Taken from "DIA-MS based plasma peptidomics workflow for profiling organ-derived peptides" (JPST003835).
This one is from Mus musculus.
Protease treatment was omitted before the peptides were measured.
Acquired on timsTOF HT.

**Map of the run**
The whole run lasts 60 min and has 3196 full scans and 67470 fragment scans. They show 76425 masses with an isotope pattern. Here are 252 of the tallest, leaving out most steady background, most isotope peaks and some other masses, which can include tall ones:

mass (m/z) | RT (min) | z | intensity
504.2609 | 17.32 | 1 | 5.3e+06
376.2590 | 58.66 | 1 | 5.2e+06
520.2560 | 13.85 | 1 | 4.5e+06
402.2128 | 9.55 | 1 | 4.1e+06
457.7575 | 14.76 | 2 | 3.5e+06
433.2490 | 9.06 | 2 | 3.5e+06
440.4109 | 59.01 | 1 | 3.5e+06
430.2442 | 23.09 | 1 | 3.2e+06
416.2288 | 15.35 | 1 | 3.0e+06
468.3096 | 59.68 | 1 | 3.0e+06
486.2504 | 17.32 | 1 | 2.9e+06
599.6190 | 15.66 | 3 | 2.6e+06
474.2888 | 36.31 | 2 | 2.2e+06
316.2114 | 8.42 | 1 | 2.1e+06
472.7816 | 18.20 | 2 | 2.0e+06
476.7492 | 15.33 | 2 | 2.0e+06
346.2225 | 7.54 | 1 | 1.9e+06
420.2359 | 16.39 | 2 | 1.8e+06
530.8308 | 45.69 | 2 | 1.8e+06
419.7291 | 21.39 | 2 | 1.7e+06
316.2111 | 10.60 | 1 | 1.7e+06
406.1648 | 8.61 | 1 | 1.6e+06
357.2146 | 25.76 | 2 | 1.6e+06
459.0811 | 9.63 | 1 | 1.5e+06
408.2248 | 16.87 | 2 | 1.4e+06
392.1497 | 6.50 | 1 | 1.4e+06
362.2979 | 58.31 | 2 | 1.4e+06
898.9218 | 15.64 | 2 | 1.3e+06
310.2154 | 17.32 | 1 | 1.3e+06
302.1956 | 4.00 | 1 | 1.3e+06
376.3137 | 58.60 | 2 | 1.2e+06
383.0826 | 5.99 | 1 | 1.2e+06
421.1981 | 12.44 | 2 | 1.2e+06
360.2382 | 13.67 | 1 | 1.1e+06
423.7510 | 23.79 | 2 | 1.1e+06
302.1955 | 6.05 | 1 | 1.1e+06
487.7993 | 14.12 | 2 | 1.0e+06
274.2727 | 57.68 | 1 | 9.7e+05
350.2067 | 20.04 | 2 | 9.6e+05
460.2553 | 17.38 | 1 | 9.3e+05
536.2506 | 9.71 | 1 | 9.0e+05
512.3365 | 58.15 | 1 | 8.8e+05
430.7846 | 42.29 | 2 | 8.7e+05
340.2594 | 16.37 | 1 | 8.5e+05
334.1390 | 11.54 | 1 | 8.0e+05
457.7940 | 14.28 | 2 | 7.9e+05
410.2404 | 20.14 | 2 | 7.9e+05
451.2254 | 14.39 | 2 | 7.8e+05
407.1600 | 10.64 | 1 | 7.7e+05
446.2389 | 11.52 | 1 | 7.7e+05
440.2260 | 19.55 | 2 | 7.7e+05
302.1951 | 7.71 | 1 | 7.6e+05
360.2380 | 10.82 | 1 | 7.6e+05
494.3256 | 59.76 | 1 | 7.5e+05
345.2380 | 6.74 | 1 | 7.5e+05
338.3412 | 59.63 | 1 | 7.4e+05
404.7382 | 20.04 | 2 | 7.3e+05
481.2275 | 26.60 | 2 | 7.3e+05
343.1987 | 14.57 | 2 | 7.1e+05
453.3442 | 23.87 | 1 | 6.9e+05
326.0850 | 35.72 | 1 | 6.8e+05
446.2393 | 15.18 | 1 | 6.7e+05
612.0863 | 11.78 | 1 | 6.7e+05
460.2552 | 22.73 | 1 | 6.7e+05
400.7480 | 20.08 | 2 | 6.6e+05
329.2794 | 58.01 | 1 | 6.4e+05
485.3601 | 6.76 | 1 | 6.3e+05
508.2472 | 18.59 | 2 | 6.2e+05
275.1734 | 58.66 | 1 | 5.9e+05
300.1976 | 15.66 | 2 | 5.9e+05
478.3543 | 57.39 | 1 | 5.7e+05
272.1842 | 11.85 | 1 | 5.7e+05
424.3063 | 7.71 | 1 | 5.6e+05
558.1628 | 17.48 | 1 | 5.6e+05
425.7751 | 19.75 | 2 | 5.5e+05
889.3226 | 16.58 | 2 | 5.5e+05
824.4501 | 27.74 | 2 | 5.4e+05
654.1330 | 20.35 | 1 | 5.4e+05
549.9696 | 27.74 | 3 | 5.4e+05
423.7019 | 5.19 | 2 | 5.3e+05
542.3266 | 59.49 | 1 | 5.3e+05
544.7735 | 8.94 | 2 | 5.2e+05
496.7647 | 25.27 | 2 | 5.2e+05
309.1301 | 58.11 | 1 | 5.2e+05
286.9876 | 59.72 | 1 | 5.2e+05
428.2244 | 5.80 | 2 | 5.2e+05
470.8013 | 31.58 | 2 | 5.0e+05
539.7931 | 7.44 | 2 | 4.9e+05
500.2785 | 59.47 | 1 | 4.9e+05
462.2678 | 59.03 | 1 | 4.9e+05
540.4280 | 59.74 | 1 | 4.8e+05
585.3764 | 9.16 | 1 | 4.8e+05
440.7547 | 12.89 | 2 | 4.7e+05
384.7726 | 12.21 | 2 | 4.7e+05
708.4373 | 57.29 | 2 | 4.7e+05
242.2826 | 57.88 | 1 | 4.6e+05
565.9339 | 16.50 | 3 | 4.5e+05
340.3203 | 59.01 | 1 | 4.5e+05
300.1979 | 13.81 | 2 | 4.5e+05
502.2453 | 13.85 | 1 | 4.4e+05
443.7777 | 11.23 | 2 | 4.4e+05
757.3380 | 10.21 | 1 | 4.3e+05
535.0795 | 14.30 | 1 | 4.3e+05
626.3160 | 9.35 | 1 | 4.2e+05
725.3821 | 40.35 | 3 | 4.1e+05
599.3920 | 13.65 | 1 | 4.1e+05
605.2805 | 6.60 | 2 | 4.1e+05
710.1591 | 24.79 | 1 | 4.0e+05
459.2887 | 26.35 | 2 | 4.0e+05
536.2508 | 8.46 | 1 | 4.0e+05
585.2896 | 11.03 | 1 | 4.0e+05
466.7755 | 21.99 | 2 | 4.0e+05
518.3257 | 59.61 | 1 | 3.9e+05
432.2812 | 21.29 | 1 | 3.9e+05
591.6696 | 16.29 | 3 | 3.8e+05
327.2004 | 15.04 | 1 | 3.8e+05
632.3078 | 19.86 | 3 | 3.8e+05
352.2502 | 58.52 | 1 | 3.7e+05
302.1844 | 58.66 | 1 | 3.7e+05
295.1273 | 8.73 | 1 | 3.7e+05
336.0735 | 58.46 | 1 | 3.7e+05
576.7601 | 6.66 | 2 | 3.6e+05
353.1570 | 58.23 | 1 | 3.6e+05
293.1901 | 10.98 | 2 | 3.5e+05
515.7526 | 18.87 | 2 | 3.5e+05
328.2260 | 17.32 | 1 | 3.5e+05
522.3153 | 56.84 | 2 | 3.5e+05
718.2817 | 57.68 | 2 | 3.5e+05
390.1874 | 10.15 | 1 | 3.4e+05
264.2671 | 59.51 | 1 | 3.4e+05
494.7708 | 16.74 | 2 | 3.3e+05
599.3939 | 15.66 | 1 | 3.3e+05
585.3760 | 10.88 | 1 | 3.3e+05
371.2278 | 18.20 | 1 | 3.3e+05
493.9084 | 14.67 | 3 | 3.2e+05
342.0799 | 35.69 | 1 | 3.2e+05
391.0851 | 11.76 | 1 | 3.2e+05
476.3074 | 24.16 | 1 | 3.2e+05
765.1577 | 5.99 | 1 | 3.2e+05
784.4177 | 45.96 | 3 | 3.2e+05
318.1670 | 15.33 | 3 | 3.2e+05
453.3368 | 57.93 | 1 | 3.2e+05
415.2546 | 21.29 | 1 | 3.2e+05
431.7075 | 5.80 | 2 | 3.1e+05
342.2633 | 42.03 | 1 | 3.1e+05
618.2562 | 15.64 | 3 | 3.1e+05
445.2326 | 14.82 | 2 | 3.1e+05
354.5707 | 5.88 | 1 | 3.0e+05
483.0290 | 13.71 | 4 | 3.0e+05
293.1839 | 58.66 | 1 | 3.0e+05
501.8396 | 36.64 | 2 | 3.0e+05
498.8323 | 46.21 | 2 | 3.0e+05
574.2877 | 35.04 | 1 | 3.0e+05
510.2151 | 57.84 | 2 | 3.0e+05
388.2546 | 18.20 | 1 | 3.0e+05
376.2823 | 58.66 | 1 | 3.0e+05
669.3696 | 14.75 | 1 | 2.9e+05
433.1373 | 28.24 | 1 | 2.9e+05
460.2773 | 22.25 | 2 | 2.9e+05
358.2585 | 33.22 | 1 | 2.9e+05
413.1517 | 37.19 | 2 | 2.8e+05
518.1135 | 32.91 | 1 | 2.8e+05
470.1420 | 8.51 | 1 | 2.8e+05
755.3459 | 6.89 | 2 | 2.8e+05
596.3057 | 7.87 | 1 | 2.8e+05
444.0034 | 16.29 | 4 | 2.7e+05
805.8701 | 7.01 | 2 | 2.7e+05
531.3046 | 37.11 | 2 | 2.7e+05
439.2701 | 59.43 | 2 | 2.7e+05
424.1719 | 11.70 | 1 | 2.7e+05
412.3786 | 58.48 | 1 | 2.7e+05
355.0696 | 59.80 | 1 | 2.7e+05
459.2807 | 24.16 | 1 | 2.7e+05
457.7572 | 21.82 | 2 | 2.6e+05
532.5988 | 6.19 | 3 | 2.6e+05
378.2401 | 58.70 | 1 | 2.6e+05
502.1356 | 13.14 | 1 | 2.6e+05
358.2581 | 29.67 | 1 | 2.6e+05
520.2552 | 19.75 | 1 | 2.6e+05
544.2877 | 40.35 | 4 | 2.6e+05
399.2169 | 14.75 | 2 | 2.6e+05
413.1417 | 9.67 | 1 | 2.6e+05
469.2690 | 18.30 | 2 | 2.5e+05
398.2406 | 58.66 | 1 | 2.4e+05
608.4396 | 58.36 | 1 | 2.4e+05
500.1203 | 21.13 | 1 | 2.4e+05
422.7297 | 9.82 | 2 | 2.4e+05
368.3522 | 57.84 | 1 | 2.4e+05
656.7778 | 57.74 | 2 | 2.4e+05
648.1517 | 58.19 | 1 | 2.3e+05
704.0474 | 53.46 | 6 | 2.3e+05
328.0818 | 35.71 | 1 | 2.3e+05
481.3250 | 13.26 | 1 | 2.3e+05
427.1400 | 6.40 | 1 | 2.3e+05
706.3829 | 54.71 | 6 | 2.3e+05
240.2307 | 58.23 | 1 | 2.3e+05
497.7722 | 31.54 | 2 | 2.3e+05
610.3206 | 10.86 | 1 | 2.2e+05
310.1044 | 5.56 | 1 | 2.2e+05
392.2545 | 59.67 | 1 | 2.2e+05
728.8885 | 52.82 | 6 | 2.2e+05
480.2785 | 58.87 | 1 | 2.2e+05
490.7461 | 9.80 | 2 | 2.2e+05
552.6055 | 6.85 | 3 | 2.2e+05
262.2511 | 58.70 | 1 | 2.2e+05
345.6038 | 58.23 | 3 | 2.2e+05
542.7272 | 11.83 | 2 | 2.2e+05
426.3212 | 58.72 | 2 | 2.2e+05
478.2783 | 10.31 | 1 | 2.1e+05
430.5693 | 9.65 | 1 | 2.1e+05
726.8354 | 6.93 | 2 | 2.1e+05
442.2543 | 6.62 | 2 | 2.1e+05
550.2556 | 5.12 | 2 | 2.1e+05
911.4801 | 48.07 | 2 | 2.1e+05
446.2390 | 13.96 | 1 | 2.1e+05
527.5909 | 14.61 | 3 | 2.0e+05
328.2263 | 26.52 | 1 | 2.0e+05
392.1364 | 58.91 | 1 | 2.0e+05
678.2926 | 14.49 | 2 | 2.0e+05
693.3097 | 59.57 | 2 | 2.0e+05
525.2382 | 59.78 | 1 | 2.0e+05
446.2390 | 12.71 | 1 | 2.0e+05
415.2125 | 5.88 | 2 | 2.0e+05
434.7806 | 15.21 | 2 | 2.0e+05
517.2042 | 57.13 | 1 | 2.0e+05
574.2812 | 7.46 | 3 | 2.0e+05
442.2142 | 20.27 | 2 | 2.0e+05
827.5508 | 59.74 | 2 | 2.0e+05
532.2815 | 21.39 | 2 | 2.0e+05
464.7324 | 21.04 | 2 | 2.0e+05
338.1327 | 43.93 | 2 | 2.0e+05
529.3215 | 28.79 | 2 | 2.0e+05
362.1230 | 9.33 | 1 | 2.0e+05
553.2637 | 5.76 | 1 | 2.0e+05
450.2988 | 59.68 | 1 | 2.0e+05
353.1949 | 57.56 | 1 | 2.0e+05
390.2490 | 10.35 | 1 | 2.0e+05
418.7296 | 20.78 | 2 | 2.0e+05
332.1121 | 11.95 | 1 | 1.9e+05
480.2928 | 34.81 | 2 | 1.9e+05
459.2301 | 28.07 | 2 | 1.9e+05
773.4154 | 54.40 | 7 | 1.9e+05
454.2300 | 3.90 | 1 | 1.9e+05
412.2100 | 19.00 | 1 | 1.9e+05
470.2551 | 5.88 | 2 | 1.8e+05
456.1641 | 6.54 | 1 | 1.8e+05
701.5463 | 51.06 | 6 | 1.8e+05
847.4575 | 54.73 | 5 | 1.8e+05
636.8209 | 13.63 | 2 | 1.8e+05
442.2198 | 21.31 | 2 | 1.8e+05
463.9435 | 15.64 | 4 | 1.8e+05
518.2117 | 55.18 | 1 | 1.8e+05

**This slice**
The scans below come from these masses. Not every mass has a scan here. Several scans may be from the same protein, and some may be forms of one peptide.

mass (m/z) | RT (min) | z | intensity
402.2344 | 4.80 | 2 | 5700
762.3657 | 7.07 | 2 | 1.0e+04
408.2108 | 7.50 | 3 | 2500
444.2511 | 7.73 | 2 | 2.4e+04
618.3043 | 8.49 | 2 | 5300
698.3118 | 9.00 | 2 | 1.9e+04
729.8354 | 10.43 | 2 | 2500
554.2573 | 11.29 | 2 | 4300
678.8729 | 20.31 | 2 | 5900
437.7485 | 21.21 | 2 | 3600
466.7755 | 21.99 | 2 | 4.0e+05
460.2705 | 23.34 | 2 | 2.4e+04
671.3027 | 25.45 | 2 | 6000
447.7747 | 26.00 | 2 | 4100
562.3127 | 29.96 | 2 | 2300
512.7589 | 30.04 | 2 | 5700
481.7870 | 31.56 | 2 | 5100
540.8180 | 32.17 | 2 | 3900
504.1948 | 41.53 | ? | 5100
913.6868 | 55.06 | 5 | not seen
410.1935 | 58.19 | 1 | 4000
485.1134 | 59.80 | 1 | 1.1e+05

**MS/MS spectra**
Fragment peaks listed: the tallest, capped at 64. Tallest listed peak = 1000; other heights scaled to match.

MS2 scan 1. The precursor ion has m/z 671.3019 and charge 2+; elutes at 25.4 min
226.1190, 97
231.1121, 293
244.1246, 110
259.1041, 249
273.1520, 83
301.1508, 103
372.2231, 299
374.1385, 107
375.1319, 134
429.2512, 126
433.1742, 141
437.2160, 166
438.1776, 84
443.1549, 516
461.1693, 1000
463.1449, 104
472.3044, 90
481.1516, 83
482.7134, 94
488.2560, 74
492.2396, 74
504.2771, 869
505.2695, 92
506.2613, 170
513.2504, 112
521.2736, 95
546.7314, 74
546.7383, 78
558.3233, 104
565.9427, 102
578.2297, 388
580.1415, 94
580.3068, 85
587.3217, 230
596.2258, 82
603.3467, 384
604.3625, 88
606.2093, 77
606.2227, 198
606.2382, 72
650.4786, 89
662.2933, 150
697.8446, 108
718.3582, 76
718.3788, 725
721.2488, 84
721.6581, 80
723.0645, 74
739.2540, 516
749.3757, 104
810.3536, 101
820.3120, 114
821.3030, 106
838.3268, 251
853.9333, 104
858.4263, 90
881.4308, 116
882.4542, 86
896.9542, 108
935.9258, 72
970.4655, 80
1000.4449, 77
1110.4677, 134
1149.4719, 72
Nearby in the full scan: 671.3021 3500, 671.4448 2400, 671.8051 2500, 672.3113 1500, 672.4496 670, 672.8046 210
Explained peaks: 461.1693 (b4), 504.2771 (y6), 718.3788 (y8), 443.1549 (b4-H2O), 739.2540 (b6), 603.3467 (y7), 372.2231 (int VKSG), 231.1121 (a2), 838.3268 (b7), 259.1041 (b2), 606.2227 (b5-H2O), 506.2613 (int YDVK), 662.2933 (p-H2O 2+), 433.1742 (a4), 1110.4677 (b10), 881.4308 (y9), 820.3120 (b7-H2O), 244.1246 (y6-NH3 2+), 374.1385 (b3), 821.3030 (b7-NH3), 301.1508 (int SGVG), 721.2488 (b6-H2O), 546.7383 (b10-H2O 2+)
Call: (pyro)-QFDSYDVKSGVGG
Match probability: 99%
Alternatives: none in contention

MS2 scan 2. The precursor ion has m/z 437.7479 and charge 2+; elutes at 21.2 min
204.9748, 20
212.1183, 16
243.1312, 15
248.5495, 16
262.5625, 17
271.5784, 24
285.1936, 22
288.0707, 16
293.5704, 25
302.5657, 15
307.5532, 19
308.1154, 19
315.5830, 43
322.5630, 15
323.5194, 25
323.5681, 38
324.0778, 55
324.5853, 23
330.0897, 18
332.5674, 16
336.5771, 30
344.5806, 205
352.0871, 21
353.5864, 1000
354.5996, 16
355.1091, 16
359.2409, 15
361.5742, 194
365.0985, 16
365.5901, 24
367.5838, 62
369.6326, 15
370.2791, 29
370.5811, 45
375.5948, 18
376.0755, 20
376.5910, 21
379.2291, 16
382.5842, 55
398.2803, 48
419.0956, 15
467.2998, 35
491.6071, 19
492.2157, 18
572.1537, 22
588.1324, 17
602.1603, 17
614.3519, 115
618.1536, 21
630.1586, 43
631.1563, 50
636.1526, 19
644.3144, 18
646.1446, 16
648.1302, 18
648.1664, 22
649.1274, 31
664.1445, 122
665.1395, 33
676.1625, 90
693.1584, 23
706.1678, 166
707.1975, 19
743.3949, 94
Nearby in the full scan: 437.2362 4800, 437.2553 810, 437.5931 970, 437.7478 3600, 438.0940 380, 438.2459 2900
Explained peaks: 614.3519 (b6), 743.3949 (b7), 398.2803 (b4), 467.2998 (b5-H2O), 370.2791 (a4), 285.1936 (b3), 243.1312 (y2-H2O)
Call: KGVLSEEL
Match probability: 30%
Alternatives: none in contention

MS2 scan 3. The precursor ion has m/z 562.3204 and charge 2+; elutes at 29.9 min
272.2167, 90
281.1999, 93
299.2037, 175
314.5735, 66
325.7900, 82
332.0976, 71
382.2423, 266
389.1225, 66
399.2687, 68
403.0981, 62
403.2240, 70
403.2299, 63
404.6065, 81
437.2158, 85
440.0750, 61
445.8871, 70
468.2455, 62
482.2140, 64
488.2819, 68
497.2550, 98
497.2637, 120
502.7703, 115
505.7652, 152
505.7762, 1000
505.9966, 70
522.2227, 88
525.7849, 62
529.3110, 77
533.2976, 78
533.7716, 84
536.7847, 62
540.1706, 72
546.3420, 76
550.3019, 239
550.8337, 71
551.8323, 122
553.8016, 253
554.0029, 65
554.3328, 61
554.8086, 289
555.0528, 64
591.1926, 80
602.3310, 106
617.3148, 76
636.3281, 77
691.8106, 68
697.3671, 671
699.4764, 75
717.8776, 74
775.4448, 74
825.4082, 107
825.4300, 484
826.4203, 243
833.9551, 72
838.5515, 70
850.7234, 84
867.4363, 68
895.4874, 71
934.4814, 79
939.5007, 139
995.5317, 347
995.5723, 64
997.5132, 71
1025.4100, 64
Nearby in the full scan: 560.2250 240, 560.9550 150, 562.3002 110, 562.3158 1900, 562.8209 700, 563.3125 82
Explained peaks: 697.3671 (y5), 825.4300 (y6), 995.5317 (y8), 553.8016 (p-NH3 2+), 550.3019 (y4), 299.2037 (b3), 281.1999 (b3-H2O), 403.2299 (y3)
Call: KGIQFFDRI
Match probability: 99%
Alternatives: none in contention

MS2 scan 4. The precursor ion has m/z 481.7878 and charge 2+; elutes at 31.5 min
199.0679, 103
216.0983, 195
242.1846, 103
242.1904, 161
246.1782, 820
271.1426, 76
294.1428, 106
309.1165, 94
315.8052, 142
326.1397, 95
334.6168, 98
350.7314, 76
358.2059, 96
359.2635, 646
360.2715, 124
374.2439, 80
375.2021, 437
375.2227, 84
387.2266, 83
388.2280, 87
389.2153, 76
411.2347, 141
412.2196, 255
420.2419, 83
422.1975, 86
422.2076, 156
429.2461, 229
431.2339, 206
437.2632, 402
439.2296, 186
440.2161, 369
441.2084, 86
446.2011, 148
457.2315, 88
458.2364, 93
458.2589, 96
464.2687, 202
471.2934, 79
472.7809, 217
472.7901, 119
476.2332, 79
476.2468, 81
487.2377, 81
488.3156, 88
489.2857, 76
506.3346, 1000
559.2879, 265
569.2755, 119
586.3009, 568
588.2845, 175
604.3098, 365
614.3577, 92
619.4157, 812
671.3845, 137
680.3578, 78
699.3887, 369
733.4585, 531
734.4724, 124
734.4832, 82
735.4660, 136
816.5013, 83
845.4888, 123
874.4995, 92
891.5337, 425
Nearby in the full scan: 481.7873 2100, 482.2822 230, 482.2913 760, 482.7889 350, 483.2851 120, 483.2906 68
Explained peaks: 506.3346 (y4), 246.1782 (y2), 619.4157 (y5), 359.2635 (y3), 586.3009 (b6-H2O), 733.4585 (y6), 375.2021 (int NLF), 891.5337 (y8), 437.2632 (y8-H2O 2+), 440.2161 (b5-NH3), 699.3887 (b7-H2O), 604.3098 (b6), 429.2461 (a5), 472.7809 (p-H2O 2+), 216.0983 (int TN), 439.2296 (b5-H2O), 845.4888 (b8), 242.1846 (int IK), 326.1397 (b4-H2O), 874.4995 (y8-NH3), 457.2315 (b5), 816.5013 (y7-H2O), 476.2468 (int TNLF), 374.2439 (int LFI)
Call: AGTNLFIKV
Match probability: 99%
Alternatives: none in contention

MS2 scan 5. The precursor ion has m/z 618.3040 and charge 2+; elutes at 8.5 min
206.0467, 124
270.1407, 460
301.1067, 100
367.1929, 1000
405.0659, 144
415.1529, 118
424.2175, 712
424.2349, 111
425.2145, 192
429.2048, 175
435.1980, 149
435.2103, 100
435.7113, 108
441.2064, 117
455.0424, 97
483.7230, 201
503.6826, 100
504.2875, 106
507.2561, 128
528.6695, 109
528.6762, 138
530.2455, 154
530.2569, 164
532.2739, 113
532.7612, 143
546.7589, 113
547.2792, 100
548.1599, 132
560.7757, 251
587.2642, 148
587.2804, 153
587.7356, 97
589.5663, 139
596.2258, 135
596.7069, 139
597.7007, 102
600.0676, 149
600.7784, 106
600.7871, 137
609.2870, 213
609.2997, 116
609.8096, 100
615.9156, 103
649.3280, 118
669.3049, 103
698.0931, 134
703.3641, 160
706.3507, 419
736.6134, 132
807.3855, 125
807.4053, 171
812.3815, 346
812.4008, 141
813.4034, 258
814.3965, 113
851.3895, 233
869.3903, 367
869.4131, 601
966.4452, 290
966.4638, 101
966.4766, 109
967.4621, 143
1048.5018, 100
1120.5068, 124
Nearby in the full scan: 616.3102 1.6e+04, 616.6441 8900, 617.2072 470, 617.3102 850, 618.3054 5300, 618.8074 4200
Explained peaks: 367.1929 (y4), 424.2175 (y5), 869.4131 (b9), 270.1407 (y3), 706.3507 (y8), 812.3815 (b8), 560.7757 (b12 2+), 851.3895 (b9-H2O), 429.2048 (b4), 807.4053 (y9), 530.2569 (b5), 587.2804 (b6), 649.3280 (y7), 609.2997 (p-H2O 2+), 435.7113 (b9 2+ isotope), 966.4638 (b10), 435.2103 (b9 2+)
Call: KNGETGPQGPPGP
Match probability: 99%
Alternatives: none in contention

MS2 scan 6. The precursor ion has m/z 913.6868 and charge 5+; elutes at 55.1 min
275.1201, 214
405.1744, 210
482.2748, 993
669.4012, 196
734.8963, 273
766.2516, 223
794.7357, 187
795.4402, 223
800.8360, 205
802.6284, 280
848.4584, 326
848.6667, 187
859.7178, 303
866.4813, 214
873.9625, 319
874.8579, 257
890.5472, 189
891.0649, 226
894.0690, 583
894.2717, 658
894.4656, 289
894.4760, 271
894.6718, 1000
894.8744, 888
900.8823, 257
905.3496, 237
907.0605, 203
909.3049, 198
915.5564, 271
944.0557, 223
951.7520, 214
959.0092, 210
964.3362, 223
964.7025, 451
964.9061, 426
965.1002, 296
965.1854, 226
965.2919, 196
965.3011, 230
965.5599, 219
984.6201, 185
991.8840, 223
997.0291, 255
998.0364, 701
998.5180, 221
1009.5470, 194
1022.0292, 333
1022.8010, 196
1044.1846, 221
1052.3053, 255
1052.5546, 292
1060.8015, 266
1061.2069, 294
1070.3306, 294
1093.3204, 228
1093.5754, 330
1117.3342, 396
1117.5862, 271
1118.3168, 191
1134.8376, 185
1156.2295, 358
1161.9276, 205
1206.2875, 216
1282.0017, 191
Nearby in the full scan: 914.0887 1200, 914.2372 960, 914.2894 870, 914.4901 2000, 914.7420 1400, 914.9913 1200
Explained peaks: no assignments
Call: unknown

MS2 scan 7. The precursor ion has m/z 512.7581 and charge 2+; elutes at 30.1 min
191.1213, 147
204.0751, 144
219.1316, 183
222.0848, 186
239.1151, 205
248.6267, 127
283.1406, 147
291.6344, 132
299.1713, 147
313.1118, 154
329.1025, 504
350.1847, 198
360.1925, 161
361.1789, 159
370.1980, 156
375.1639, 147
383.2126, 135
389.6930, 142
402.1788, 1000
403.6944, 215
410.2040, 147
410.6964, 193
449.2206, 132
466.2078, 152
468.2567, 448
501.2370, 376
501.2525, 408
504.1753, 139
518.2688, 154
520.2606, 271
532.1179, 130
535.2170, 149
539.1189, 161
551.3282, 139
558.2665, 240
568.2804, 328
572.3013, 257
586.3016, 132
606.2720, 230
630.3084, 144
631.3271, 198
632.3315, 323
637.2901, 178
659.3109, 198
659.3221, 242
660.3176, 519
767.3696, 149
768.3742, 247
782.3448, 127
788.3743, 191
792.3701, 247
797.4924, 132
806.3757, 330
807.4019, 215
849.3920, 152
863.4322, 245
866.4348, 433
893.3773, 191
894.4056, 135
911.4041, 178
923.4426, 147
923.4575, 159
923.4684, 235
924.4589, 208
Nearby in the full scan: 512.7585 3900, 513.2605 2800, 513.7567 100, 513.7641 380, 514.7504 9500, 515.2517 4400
Explained peaks: 866.4348 (y7), 806.3757 (b7), 403.6944 (b7 2+), 659.3109 (b6), 788.3743 (b7-H2O), 219.1316 (y2), 923.4575 (y8), 767.3696 (y6), 248.6267 (b5 2+)
Call: TGVTHYFSL
Match probability: 90%
Alternatives: none in contention

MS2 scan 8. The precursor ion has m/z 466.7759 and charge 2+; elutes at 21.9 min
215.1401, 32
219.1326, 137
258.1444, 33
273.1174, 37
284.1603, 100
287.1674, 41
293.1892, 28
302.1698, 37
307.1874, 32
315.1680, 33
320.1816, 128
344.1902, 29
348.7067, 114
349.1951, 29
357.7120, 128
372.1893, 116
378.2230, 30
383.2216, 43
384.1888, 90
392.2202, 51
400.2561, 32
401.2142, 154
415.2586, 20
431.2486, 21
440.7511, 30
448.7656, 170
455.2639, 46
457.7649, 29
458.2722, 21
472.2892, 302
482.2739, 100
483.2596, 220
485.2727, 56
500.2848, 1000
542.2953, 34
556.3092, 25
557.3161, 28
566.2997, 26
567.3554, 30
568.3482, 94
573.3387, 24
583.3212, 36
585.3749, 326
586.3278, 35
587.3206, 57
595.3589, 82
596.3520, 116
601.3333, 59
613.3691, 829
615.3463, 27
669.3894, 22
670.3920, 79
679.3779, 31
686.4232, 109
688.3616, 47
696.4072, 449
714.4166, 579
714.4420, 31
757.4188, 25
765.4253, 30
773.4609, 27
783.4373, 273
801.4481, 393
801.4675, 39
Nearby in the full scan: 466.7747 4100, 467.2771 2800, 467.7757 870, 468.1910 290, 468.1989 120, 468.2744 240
Explained peaks: 500.2848 (b5), 613.3691 (b6), 714.4166 (b7), 696.4072 (b7-H2O), 801.4481 (b8), 585.3749 (a6), 472.2892 (a5), 783.4373 (b8-H2O), 483.2596 (b5-NH3), 401.2142 (b4), 219.1326 (y2), 320.1816 (y3), 357.7120 (b7 2+), 372.1893 (int GTNV), 348.7067 (b7-H2O 2+), 686.4232 (a7), 482.2739 (b5-H2O), 384.1888 (b4-NH3), 595.3589 (b6-H2O), 392.2202 (b8-H2O 2+), 287.1674 (b3), 273.1174 (int GTN), 302.1698 (y3-H2O), 315.1680 (int TNV), 307.1874 (b6 2+), 215.1401 (int IT), 349.1951 (b7-NH3 2+), 457.7649 (p-H2O 2+), 415.2586 (y4-H2O)
Call: KGTNVITSL
Match probability: 99%
Alternatives: none in contention

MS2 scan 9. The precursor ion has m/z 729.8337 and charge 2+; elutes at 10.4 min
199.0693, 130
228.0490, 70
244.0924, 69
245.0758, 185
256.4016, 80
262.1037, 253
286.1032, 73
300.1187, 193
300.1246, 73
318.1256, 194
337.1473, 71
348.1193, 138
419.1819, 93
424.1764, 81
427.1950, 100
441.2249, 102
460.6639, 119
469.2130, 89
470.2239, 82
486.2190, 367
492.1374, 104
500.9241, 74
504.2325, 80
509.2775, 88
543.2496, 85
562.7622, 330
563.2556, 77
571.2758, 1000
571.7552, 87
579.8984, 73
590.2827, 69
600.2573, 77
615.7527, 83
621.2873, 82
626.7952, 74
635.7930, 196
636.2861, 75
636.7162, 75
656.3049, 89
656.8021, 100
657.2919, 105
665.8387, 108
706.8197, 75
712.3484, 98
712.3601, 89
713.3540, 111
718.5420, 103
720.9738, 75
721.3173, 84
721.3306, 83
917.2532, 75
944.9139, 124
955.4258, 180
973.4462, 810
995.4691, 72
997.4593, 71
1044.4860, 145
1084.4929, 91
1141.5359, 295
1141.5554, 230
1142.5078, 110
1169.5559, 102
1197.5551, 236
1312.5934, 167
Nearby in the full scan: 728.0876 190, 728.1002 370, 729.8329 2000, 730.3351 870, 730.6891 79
Explained peaks: 571.2758 (y10 2+), 973.4462 (y8), 486.2190 (b5), 562.7622 (y10-NH3 2+), 1141.5359 (y10), 262.1037 (y2), 1197.5551 (b11), 635.7930 (y11 2+), 318.1256 (b3), 300.1187 (b3-H2O), 245.0758 (y2-NH3), 955.4258 (b9), 1312.5934 (b12), 1044.4860 (y9), 656.8021 (b12 2+), 712.3484 (int PDKEEL), 1084.4929 (b10), 469.2130 (b9-H2O 2+), 721.3173 (p-NH3 2+), 470.2239 (int PDKE), 504.2325 (y4), 626.7952 (y11-H2O 2+), 244.0924 (y2-H2O), 590.2827 (b11-H2O 2+)
Call: TSEPAPDKEELDQ
Match probability: 99%
Alternatives: none in contention

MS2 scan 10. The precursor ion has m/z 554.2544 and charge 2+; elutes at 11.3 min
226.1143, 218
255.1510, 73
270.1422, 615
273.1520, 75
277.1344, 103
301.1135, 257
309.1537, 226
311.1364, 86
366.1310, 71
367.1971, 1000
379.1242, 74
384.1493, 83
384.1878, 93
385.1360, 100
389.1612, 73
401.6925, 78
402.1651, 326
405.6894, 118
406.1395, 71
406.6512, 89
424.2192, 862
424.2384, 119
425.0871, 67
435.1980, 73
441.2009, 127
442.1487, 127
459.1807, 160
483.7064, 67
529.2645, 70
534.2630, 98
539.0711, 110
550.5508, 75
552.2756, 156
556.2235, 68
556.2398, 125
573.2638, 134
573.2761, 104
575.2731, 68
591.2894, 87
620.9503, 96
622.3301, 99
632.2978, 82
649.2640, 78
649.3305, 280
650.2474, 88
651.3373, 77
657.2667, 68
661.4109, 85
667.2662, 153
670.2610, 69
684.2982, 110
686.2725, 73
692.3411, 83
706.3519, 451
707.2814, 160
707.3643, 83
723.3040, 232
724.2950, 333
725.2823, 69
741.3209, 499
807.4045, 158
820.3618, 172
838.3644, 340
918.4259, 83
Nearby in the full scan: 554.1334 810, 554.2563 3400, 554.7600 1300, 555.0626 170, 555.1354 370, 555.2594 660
Relative to scan 5, the neutral mass is about 128.10 Da lighter. Recurring here: scan 5's y3, y4, y5, y7, y8 and y9. Shifted by that mass: scan 5's b4 to 301.1135 (b3 here), b5 to 402.1651 (b4 here), b6 to 459.1807 (b5 here), b8 to 684.2982 (b7 here), b9 to 741.3209 (b8 here).
Explained peaks: 367.1971 (y4), 424.2192 (y5), 270.1422 (y3), 741.3209 (b8), 706.3519 (y8), 838.3644 (b9), 724.2950 (b8-NH3), 402.1651 (b4), 649.3305 (y7), 301.1135 (b3), 723.3040 (b8-H2O), 309.1537 (int GPPG), 820.3618 (b9-H2O), 459.1807 (b5), 807.4045 (y9), 552.2756 (y6), 667.2662 (b7-NH3), 442.1487 (b5-NH3), 556.2398 (b6), 684.2982 (b7), 385.1360 (b4-NH3), 534.2630 (int PQGPPG), 384.1878 (int TGPQ), 918.4259 (y10-H2O), 384.1493 (b4-H2O), 632.2978 (y7-NH3)
Call: NGETGPQGPPGP
Match probability: 99%
Alternatives: none in contention

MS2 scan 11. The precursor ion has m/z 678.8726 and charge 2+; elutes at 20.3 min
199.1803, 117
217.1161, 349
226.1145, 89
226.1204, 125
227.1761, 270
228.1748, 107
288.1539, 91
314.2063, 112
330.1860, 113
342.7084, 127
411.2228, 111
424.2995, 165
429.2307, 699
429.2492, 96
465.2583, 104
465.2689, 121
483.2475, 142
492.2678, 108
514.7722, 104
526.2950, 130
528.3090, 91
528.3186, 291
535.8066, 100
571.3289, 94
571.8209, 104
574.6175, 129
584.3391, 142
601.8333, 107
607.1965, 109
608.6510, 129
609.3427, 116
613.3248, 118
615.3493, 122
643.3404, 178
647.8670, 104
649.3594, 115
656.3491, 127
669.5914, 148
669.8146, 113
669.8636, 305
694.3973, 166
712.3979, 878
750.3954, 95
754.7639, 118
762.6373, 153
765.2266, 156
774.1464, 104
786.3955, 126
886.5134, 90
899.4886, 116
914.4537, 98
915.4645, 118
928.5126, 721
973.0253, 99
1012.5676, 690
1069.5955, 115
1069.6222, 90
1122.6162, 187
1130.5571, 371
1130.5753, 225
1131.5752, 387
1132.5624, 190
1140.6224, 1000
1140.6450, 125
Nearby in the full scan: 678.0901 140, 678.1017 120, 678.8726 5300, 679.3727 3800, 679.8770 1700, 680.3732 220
Explained peaks: 1140.6224 (b12), 928.5126 (y10), 429.2307 (b4), 1012.5676 (b10), 217.1161 (y2), 669.8636 (p-H2O 2+), 227.1761 (b2), 1130.5753 (y12), 1122.6162 (b12-H2O), 584.3391 (int PSKTGI), 526.2950 (b5), 226.1204 (int GAP), 613.3248 (b6), 199.1803 (a2), 899.4886 (b9), 1069.5955 (b11), 314.2063 (b3), 411.2228 (b4-H2O), 288.1539 (y3)
Call: ILSDPSKTGIGAPT
Match probability: 99%
Alternatives: none in contention

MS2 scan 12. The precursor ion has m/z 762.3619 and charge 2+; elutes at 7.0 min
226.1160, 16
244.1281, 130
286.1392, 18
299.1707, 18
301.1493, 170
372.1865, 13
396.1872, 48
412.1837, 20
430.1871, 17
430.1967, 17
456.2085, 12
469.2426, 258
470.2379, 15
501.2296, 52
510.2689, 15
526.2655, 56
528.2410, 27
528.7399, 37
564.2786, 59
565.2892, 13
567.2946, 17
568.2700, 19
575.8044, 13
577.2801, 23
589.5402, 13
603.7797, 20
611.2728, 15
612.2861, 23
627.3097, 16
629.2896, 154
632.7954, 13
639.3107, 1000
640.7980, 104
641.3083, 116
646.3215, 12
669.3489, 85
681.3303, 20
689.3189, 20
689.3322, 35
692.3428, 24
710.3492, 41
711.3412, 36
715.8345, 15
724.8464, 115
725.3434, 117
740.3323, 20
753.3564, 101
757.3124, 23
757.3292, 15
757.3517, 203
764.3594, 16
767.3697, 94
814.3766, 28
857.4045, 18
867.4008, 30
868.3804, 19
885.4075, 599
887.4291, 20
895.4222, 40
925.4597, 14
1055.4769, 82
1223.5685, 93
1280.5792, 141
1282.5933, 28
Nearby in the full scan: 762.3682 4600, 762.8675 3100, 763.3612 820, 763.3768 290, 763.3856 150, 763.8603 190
Explained peaks: 469.2426 (y6), 757.3517 (b7), 301.1493 (b3), 1280.5792 (b14), 244.1281 (y3), 725.3434 (b16 2+ isotope), 724.8464 (b16 2+), 640.7980 (b14 2+), 753.3564 (p-H2O 2+), 767.3697 (y10), 1223.5685 (b13), 1055.4769 (b11), 526.2655 (y7), 710.3492 (y9), 814.3766 (b8), 528.2410 (b11 2+), 692.3428 (y9-H2O), 612.2861 (b13 2+), 603.7797 (b13-NH3 2+), 689.3189 (y16-H2O 2+), 740.3323 (b7-NH3), 226.1160 (y3-H2O), 715.8345 (b16-H2O 2+)
Call: KGDRGENGSPGAPGAPG
Match probability: 60%
Alternatives: KGDRGENGSPGAPGPAG (prob. 30%); KGDRGENGSPGPAGAPG (prob. 5%)
The order of two neighbouring residues is in doubt.

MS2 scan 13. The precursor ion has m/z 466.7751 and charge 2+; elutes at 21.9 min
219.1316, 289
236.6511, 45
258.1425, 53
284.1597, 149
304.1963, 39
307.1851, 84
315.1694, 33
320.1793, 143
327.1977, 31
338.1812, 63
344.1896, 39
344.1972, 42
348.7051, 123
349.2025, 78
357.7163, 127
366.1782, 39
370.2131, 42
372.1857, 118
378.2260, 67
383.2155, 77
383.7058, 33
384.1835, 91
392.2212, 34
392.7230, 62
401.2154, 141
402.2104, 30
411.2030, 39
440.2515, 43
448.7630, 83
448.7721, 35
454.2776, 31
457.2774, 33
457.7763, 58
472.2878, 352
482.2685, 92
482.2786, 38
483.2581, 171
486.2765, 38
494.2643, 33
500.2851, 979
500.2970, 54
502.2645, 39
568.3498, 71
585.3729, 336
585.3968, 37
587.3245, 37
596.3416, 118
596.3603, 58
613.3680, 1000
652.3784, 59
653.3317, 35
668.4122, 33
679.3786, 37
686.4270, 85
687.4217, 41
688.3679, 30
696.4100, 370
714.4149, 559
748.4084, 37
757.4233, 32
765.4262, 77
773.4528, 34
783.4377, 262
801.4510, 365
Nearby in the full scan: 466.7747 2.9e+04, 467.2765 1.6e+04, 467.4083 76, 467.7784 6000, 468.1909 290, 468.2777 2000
Same precursor as scan 8 and at about the same time. Recurring here: that scan's b5, b6, b6 2+, b7, b7 2+, b8, y2 and y3.
Explained peaks: 613.3680 (b6), 500.2851 (b5), 714.4149 (b7), 696.4100 (b7-H2O), 801.4510 (b8), 472.2878 (a5), 585.3729 (a6), 219.1316 (y2), 783.4377 (b8-H2O), 483.2581 (b5-NH3), 320.1793 (y3), 401.2154 (b4), 357.7163 (b7 2+), 348.7051 (b7-H2O 2+), 596.3416 (b6-NH3), 372.1857 (int GTNV), 482.2685 (b5-H2O), 384.1835 (b4-NH3), 307.1851 (b6 2+), 349.2025 (b7-NH3 2+), 457.7763 (p-H2O 2+), 773.4528 (a8), 392.2212 (b8-H2O 2+), 315.1694 (int TNV)
Call: KGTNVITSL
Match probability: 98%
Alternatives: none in contention

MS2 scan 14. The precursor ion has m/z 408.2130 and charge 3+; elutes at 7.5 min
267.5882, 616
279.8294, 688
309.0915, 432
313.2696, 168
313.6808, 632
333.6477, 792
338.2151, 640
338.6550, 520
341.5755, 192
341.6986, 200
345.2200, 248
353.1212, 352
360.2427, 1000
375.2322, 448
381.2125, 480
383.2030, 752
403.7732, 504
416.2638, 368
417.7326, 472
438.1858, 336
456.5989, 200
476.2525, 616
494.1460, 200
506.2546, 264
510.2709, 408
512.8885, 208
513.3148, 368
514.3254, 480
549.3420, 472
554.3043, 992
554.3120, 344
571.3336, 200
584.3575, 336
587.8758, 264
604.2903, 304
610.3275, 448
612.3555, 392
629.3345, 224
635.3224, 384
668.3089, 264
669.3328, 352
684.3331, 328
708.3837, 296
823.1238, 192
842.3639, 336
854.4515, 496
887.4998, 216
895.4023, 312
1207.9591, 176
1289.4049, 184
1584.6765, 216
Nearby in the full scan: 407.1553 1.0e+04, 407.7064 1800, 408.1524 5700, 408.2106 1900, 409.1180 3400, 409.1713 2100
Explained peaks: 554.3043 (b6), 383.2030 (y4-NH3), 476.2525 (y10 2+), 854.4515 (y9), 669.3328 (b7)
Call: DGVPGKDGPRGPA
Match probability: 90%
Alternatives: none in contention

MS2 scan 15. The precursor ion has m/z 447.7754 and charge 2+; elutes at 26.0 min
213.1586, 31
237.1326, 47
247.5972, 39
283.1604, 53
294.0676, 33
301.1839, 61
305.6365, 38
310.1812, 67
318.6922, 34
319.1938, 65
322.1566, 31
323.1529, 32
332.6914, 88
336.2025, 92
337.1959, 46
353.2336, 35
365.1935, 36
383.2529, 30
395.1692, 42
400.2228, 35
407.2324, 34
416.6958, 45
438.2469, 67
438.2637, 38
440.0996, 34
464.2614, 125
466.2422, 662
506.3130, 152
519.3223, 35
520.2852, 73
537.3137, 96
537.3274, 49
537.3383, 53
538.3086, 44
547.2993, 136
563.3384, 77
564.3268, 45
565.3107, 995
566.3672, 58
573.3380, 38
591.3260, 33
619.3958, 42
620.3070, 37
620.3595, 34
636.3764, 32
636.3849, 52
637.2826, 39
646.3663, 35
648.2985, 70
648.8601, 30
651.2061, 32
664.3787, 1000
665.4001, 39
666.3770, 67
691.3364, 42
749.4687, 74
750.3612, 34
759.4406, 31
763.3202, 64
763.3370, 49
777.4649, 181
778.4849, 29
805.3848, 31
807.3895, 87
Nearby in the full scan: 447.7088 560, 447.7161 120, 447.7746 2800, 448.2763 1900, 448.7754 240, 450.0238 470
Explained peaks: 664.3787 (b7), 565.3107 (b6), 466.2422 (b5), 777.4649 (b8), 547.2993 (b6-H2O), 537.3137 (a6), 336.2025 (int VHV), 332.6914 (b7 2+), 749.4687 (a8), 438.2469 (a5), 566.3672 (y5), 283.1604 (b6 2+), 636.3849 (a7), 365.1935 (int GAVH), 646.3663 (b7-H2O), 213.1586 (y2-H2O)
Call: TGAVHVVIV
Match probability: 98%
Alternatives: none in contention

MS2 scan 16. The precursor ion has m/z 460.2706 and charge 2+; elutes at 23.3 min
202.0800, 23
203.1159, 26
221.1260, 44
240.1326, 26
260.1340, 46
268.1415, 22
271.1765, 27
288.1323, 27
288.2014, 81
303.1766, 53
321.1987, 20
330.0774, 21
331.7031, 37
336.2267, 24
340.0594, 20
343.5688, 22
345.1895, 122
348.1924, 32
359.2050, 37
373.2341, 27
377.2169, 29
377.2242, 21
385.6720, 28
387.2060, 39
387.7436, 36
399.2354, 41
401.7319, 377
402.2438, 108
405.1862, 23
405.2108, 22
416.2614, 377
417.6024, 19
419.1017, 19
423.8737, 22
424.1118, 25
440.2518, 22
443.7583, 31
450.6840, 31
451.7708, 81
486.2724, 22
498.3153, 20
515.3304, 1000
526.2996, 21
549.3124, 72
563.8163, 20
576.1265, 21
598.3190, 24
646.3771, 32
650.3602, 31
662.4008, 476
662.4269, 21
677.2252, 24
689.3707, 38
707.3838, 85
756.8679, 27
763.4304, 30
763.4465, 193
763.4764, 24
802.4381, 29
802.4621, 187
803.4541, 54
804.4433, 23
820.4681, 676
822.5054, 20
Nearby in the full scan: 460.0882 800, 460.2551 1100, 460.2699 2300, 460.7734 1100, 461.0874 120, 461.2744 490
Explained peaks: 515.3304 (y4), 820.4681 (y7), 662.4008 (y5), 401.7319 (y7-H2O 2+), 416.2614 (y3), 763.4465 (y6), 802.4621 (y7-H2O), 288.2014 (y2), 399.2354 (y3-NH3), 387.2060 (b4-H2O), 331.7031 (y5 2+), 348.1924 (int TFV), 377.2169 (a4), 271.1765 (y2-NH3), 240.1326 (b3-H2O), 405.2108 (b4), 486.2724 (b5-H2O)
Call: VGTFVQRL
Match probability: 99%
Alternatives: none in contention

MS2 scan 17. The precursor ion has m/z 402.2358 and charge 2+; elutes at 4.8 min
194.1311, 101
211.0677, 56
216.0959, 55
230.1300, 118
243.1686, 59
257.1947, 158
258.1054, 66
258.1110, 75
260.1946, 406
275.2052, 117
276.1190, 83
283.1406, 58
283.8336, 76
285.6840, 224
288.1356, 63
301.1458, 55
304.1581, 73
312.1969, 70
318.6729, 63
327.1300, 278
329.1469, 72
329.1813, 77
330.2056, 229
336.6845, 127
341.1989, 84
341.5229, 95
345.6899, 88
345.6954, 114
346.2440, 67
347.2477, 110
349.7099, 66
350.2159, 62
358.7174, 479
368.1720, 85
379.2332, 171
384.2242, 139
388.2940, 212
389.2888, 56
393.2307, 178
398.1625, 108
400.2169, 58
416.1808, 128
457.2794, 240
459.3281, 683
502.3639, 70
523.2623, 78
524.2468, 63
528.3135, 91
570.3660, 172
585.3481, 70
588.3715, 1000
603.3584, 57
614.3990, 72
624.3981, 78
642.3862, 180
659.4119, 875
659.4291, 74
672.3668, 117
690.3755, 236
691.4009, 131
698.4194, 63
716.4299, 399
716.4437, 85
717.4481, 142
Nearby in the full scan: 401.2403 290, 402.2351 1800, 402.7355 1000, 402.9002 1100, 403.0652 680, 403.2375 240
Explained peaks: 588.3715 (y5), 659.4119 (y6), 459.3281 (y4), 358.7174 (y7 2+), 260.1946 (y2), 716.4299 (y7), 327.1300 (b4-H2O), 457.2794 (int EAKK), 330.2056 (y6 2+), 285.6840 (y5-H2O 2+), 388.2940 (y3), 642.3862 (y6-NH3), 393.2307 (p-H2O 2+), 570.3660 (y5-H2O), 257.1947 (int KK), 416.1808 (b5), 336.6845 (b7 2+), 672.3668 (b7), 398.1625 (b5-H2O), 329.1813 (int EAK), 329.1469 (int GAEA), 349.7099 (y7-H2O 2+), 698.4194 (y7-H2O), 243.1686 (y2-NH3), 400.2169 (int AEAK), 216.0959 (b3)
Call: SGAEAKKL
Match probability: 99%
Alternatives: none in contention

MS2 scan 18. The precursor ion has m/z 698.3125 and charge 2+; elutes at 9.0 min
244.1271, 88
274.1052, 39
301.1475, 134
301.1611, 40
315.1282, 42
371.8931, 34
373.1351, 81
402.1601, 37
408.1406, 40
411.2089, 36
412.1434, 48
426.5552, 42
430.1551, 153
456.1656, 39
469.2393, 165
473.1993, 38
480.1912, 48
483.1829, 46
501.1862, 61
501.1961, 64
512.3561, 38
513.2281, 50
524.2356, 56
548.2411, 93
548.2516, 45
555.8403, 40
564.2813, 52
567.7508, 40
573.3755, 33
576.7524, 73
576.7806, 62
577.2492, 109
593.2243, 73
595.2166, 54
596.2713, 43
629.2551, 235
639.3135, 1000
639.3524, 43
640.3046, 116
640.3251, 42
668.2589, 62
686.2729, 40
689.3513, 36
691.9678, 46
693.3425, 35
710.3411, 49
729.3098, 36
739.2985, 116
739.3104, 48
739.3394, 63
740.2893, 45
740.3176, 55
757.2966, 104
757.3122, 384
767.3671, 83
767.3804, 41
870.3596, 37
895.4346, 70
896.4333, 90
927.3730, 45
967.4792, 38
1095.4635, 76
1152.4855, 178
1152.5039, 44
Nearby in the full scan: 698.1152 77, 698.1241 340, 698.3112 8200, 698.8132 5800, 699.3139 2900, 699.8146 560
Explained peaks: 629.2551 (b6), 469.2393 (y6), 301.1475 (y4), 548.2411 (b12 2+), 244.1271 (y3), 767.3671 (y10), 1095.4635 (b12), 576.7524 (b13 2+), 668.2589 (b7-H2O), 710.3411 (y9), 927.3730 (b10), 1152.5039 (b13), 567.7508 (b13-H2O 2+), 686.2729 (b7), 301.1611 (a3), 870.3596 (b9)
Call: GDRGENGSPGAPGAPG
Match probability: 60%
Alternatives: GDRGENGSPGPAGAPG (prob. 20%); GDRGENGSPGAPGPAG (prob. 10%)
The order of two neighbouring residues is in doubt.

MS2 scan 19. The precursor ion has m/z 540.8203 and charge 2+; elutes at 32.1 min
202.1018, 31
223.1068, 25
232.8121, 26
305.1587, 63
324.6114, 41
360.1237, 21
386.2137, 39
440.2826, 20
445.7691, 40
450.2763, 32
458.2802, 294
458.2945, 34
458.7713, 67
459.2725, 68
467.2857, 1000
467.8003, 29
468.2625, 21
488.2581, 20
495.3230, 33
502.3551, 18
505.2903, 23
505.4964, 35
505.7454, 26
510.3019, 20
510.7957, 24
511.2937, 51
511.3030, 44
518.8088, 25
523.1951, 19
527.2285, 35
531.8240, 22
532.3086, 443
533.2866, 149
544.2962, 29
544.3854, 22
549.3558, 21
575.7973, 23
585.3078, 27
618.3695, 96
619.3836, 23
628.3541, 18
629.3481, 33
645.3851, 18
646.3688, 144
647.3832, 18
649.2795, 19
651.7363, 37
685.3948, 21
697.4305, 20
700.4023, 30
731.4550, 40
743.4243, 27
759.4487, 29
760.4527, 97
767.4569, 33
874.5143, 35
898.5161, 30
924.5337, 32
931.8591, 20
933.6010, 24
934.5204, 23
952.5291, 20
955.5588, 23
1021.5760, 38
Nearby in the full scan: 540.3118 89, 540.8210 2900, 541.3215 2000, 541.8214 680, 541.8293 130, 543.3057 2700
Explained peaks: 532.3086 (p-NH3 2+), 458.2802 (b8 2+), 533.2866 (b5), 646.3688 (b6), 618.3695 (a6), 305.1587 (y2-NH3), 731.4550 (a7), 386.2137 (b4), 629.3481 (b6-NH3), 924.5337 (y8), 898.5161 (b8-NH3), 759.4487 (b7), 505.2903 (a5), 531.8240 (p-H2O 2+), 628.3541 (b6-H2O)
Call: RGTAFIIRF
Match probability: 99%
Alternatives: none in contention

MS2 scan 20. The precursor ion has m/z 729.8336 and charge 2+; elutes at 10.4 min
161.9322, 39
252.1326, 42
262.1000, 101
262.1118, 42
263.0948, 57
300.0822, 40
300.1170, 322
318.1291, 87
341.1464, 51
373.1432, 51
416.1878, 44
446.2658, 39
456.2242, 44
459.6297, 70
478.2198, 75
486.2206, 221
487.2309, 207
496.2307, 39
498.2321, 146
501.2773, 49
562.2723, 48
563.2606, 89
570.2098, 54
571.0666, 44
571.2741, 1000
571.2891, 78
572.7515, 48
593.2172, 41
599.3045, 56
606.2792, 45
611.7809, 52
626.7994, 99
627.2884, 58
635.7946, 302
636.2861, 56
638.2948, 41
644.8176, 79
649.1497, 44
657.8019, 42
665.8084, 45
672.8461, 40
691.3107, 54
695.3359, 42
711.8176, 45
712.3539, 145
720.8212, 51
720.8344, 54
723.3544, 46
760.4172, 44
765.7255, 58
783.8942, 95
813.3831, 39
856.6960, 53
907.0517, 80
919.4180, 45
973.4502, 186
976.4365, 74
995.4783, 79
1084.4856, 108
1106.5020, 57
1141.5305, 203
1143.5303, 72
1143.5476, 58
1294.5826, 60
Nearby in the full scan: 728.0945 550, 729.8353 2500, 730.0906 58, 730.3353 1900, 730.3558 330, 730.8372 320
The same precursor as scan 9 and at about the same time. The peaks in common include that scan's b3, b5, b10, y2, y8, y10, y10 2+ and y11 2+.
Explained peaks: 571.2741 (y10 2+), 300.1170 (b3-H2O), 635.7946 (y11 2+), 486.2206 (b5), 487.2309 (y8 2+), 1141.5305 (y10), 973.4502 (y8), 712.3539 (int PDKEEL), 1084.4856 (b10), 262.1000 (y2), 626.7994 (y11-H2O 2+), 318.1291 (b3), 478.2198 (b9 2+), 1294.5826 (b12-H2O), 627.2884 (y11-NH3 2+), 720.8344 (p-H2O 2+), 562.2723 (y10-H2O 2+)
Call: TSEPAPDKEELDQ
Match probability: 99%
Alternatives: none in contention

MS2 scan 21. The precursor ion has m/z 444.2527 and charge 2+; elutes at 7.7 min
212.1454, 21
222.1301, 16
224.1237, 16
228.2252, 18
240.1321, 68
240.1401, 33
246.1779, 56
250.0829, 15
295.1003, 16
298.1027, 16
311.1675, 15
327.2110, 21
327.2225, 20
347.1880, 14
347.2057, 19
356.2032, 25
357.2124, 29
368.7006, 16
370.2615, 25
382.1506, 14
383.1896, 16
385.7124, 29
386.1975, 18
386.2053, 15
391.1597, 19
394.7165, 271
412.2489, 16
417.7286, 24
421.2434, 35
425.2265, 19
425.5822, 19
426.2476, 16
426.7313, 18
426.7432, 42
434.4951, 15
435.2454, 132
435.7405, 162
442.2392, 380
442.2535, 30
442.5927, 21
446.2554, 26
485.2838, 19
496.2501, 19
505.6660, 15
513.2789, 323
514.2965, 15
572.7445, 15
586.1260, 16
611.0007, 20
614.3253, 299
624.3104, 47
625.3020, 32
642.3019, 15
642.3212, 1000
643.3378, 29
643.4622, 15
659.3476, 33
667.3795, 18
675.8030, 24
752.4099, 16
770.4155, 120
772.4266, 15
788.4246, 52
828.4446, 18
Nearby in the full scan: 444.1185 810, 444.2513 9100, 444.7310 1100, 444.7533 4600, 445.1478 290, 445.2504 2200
Explained peaks: 642.3212 (b6), 442.2392 (b4), 513.2789 (b5), 614.3253 (a6), 435.7405 (p-NH3 2+), 435.2454 (p-H2O 2+), 770.4155 (b7), 246.1779 (y2), 624.3104 (b6-H2O), 625.3020 (b6-NH3), 357.2124 (y3-H2O), 385.7124 (b7 2+), 446.2554 (y4), 327.2110 (b3), 485.2838 (a5), 496.2501 (b5-NH3), 752.4099 (b7-H2O)
Call: RGIDAEKV
Match probability: 99%
Alternatives: none in contention

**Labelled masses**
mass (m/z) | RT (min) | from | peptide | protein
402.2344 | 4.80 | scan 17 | SGAEAKKL | Polb
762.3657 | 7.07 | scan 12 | KGDRGENGSPGAPGAPG (uncertain) | Col3a1, if the peptide is right
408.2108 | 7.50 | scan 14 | DGVPGKDGPRGPA | Col3a1
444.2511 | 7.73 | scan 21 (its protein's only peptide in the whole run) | RGIDAEKV | Ddx20 (rests on one peptide)
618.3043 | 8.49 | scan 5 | KNGETGPQGPPGP | Col3a1
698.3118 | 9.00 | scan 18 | GDRGENGSPGAPGAPG (uncertain) | Col3a1, if the peptide is right
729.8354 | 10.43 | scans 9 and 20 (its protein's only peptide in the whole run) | TSEPAPDKEELDQ | Cpa1 (rests on one peptide)
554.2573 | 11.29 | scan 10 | NGETGPQGPPGP | Col3a1
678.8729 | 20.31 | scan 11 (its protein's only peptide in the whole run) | ILSDPSKTGIGAPT | Chil3 (rests on one peptide)
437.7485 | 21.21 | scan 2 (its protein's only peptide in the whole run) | KGVLSEEL (only a guess) | Spata2l, if the peptide is right (rests on one peptide)
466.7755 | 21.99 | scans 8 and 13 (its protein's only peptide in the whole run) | KGTNVITSL | Cyp2c50 (rests on one peptide)
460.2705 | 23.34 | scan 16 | VGTFVQRL | Echdc2
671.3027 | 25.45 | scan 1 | (pyro)-QFDSYDVKSGVGG | Col3a1
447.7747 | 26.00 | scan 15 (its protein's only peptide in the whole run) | TGAVHVVIV | Aifm2 (rests on one peptide)
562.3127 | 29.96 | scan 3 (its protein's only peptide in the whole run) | KGIQFFDRI | Slc4a7 (rests on one peptide)
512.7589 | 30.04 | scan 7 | TGVTHYFSL | Sdr42e1
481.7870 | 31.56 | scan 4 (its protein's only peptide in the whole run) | AGTNLFIKV | Cstb (rests on one peptide)
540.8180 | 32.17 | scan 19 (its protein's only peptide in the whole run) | RGTAFIIRF | Igf2r (rests on one peptide)
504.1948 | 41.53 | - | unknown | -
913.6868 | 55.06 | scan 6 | unknown | -
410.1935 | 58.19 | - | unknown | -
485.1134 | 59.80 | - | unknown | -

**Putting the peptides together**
- Scans 1, 5, 10 and 14: 4 peptides of Collagen alpha-1(III) chain (Col3a1, P08121). These scans cover residues 155-167, 609-621 and 751-763 of its 1464 residues. Scans 12 and 18 may belong here too.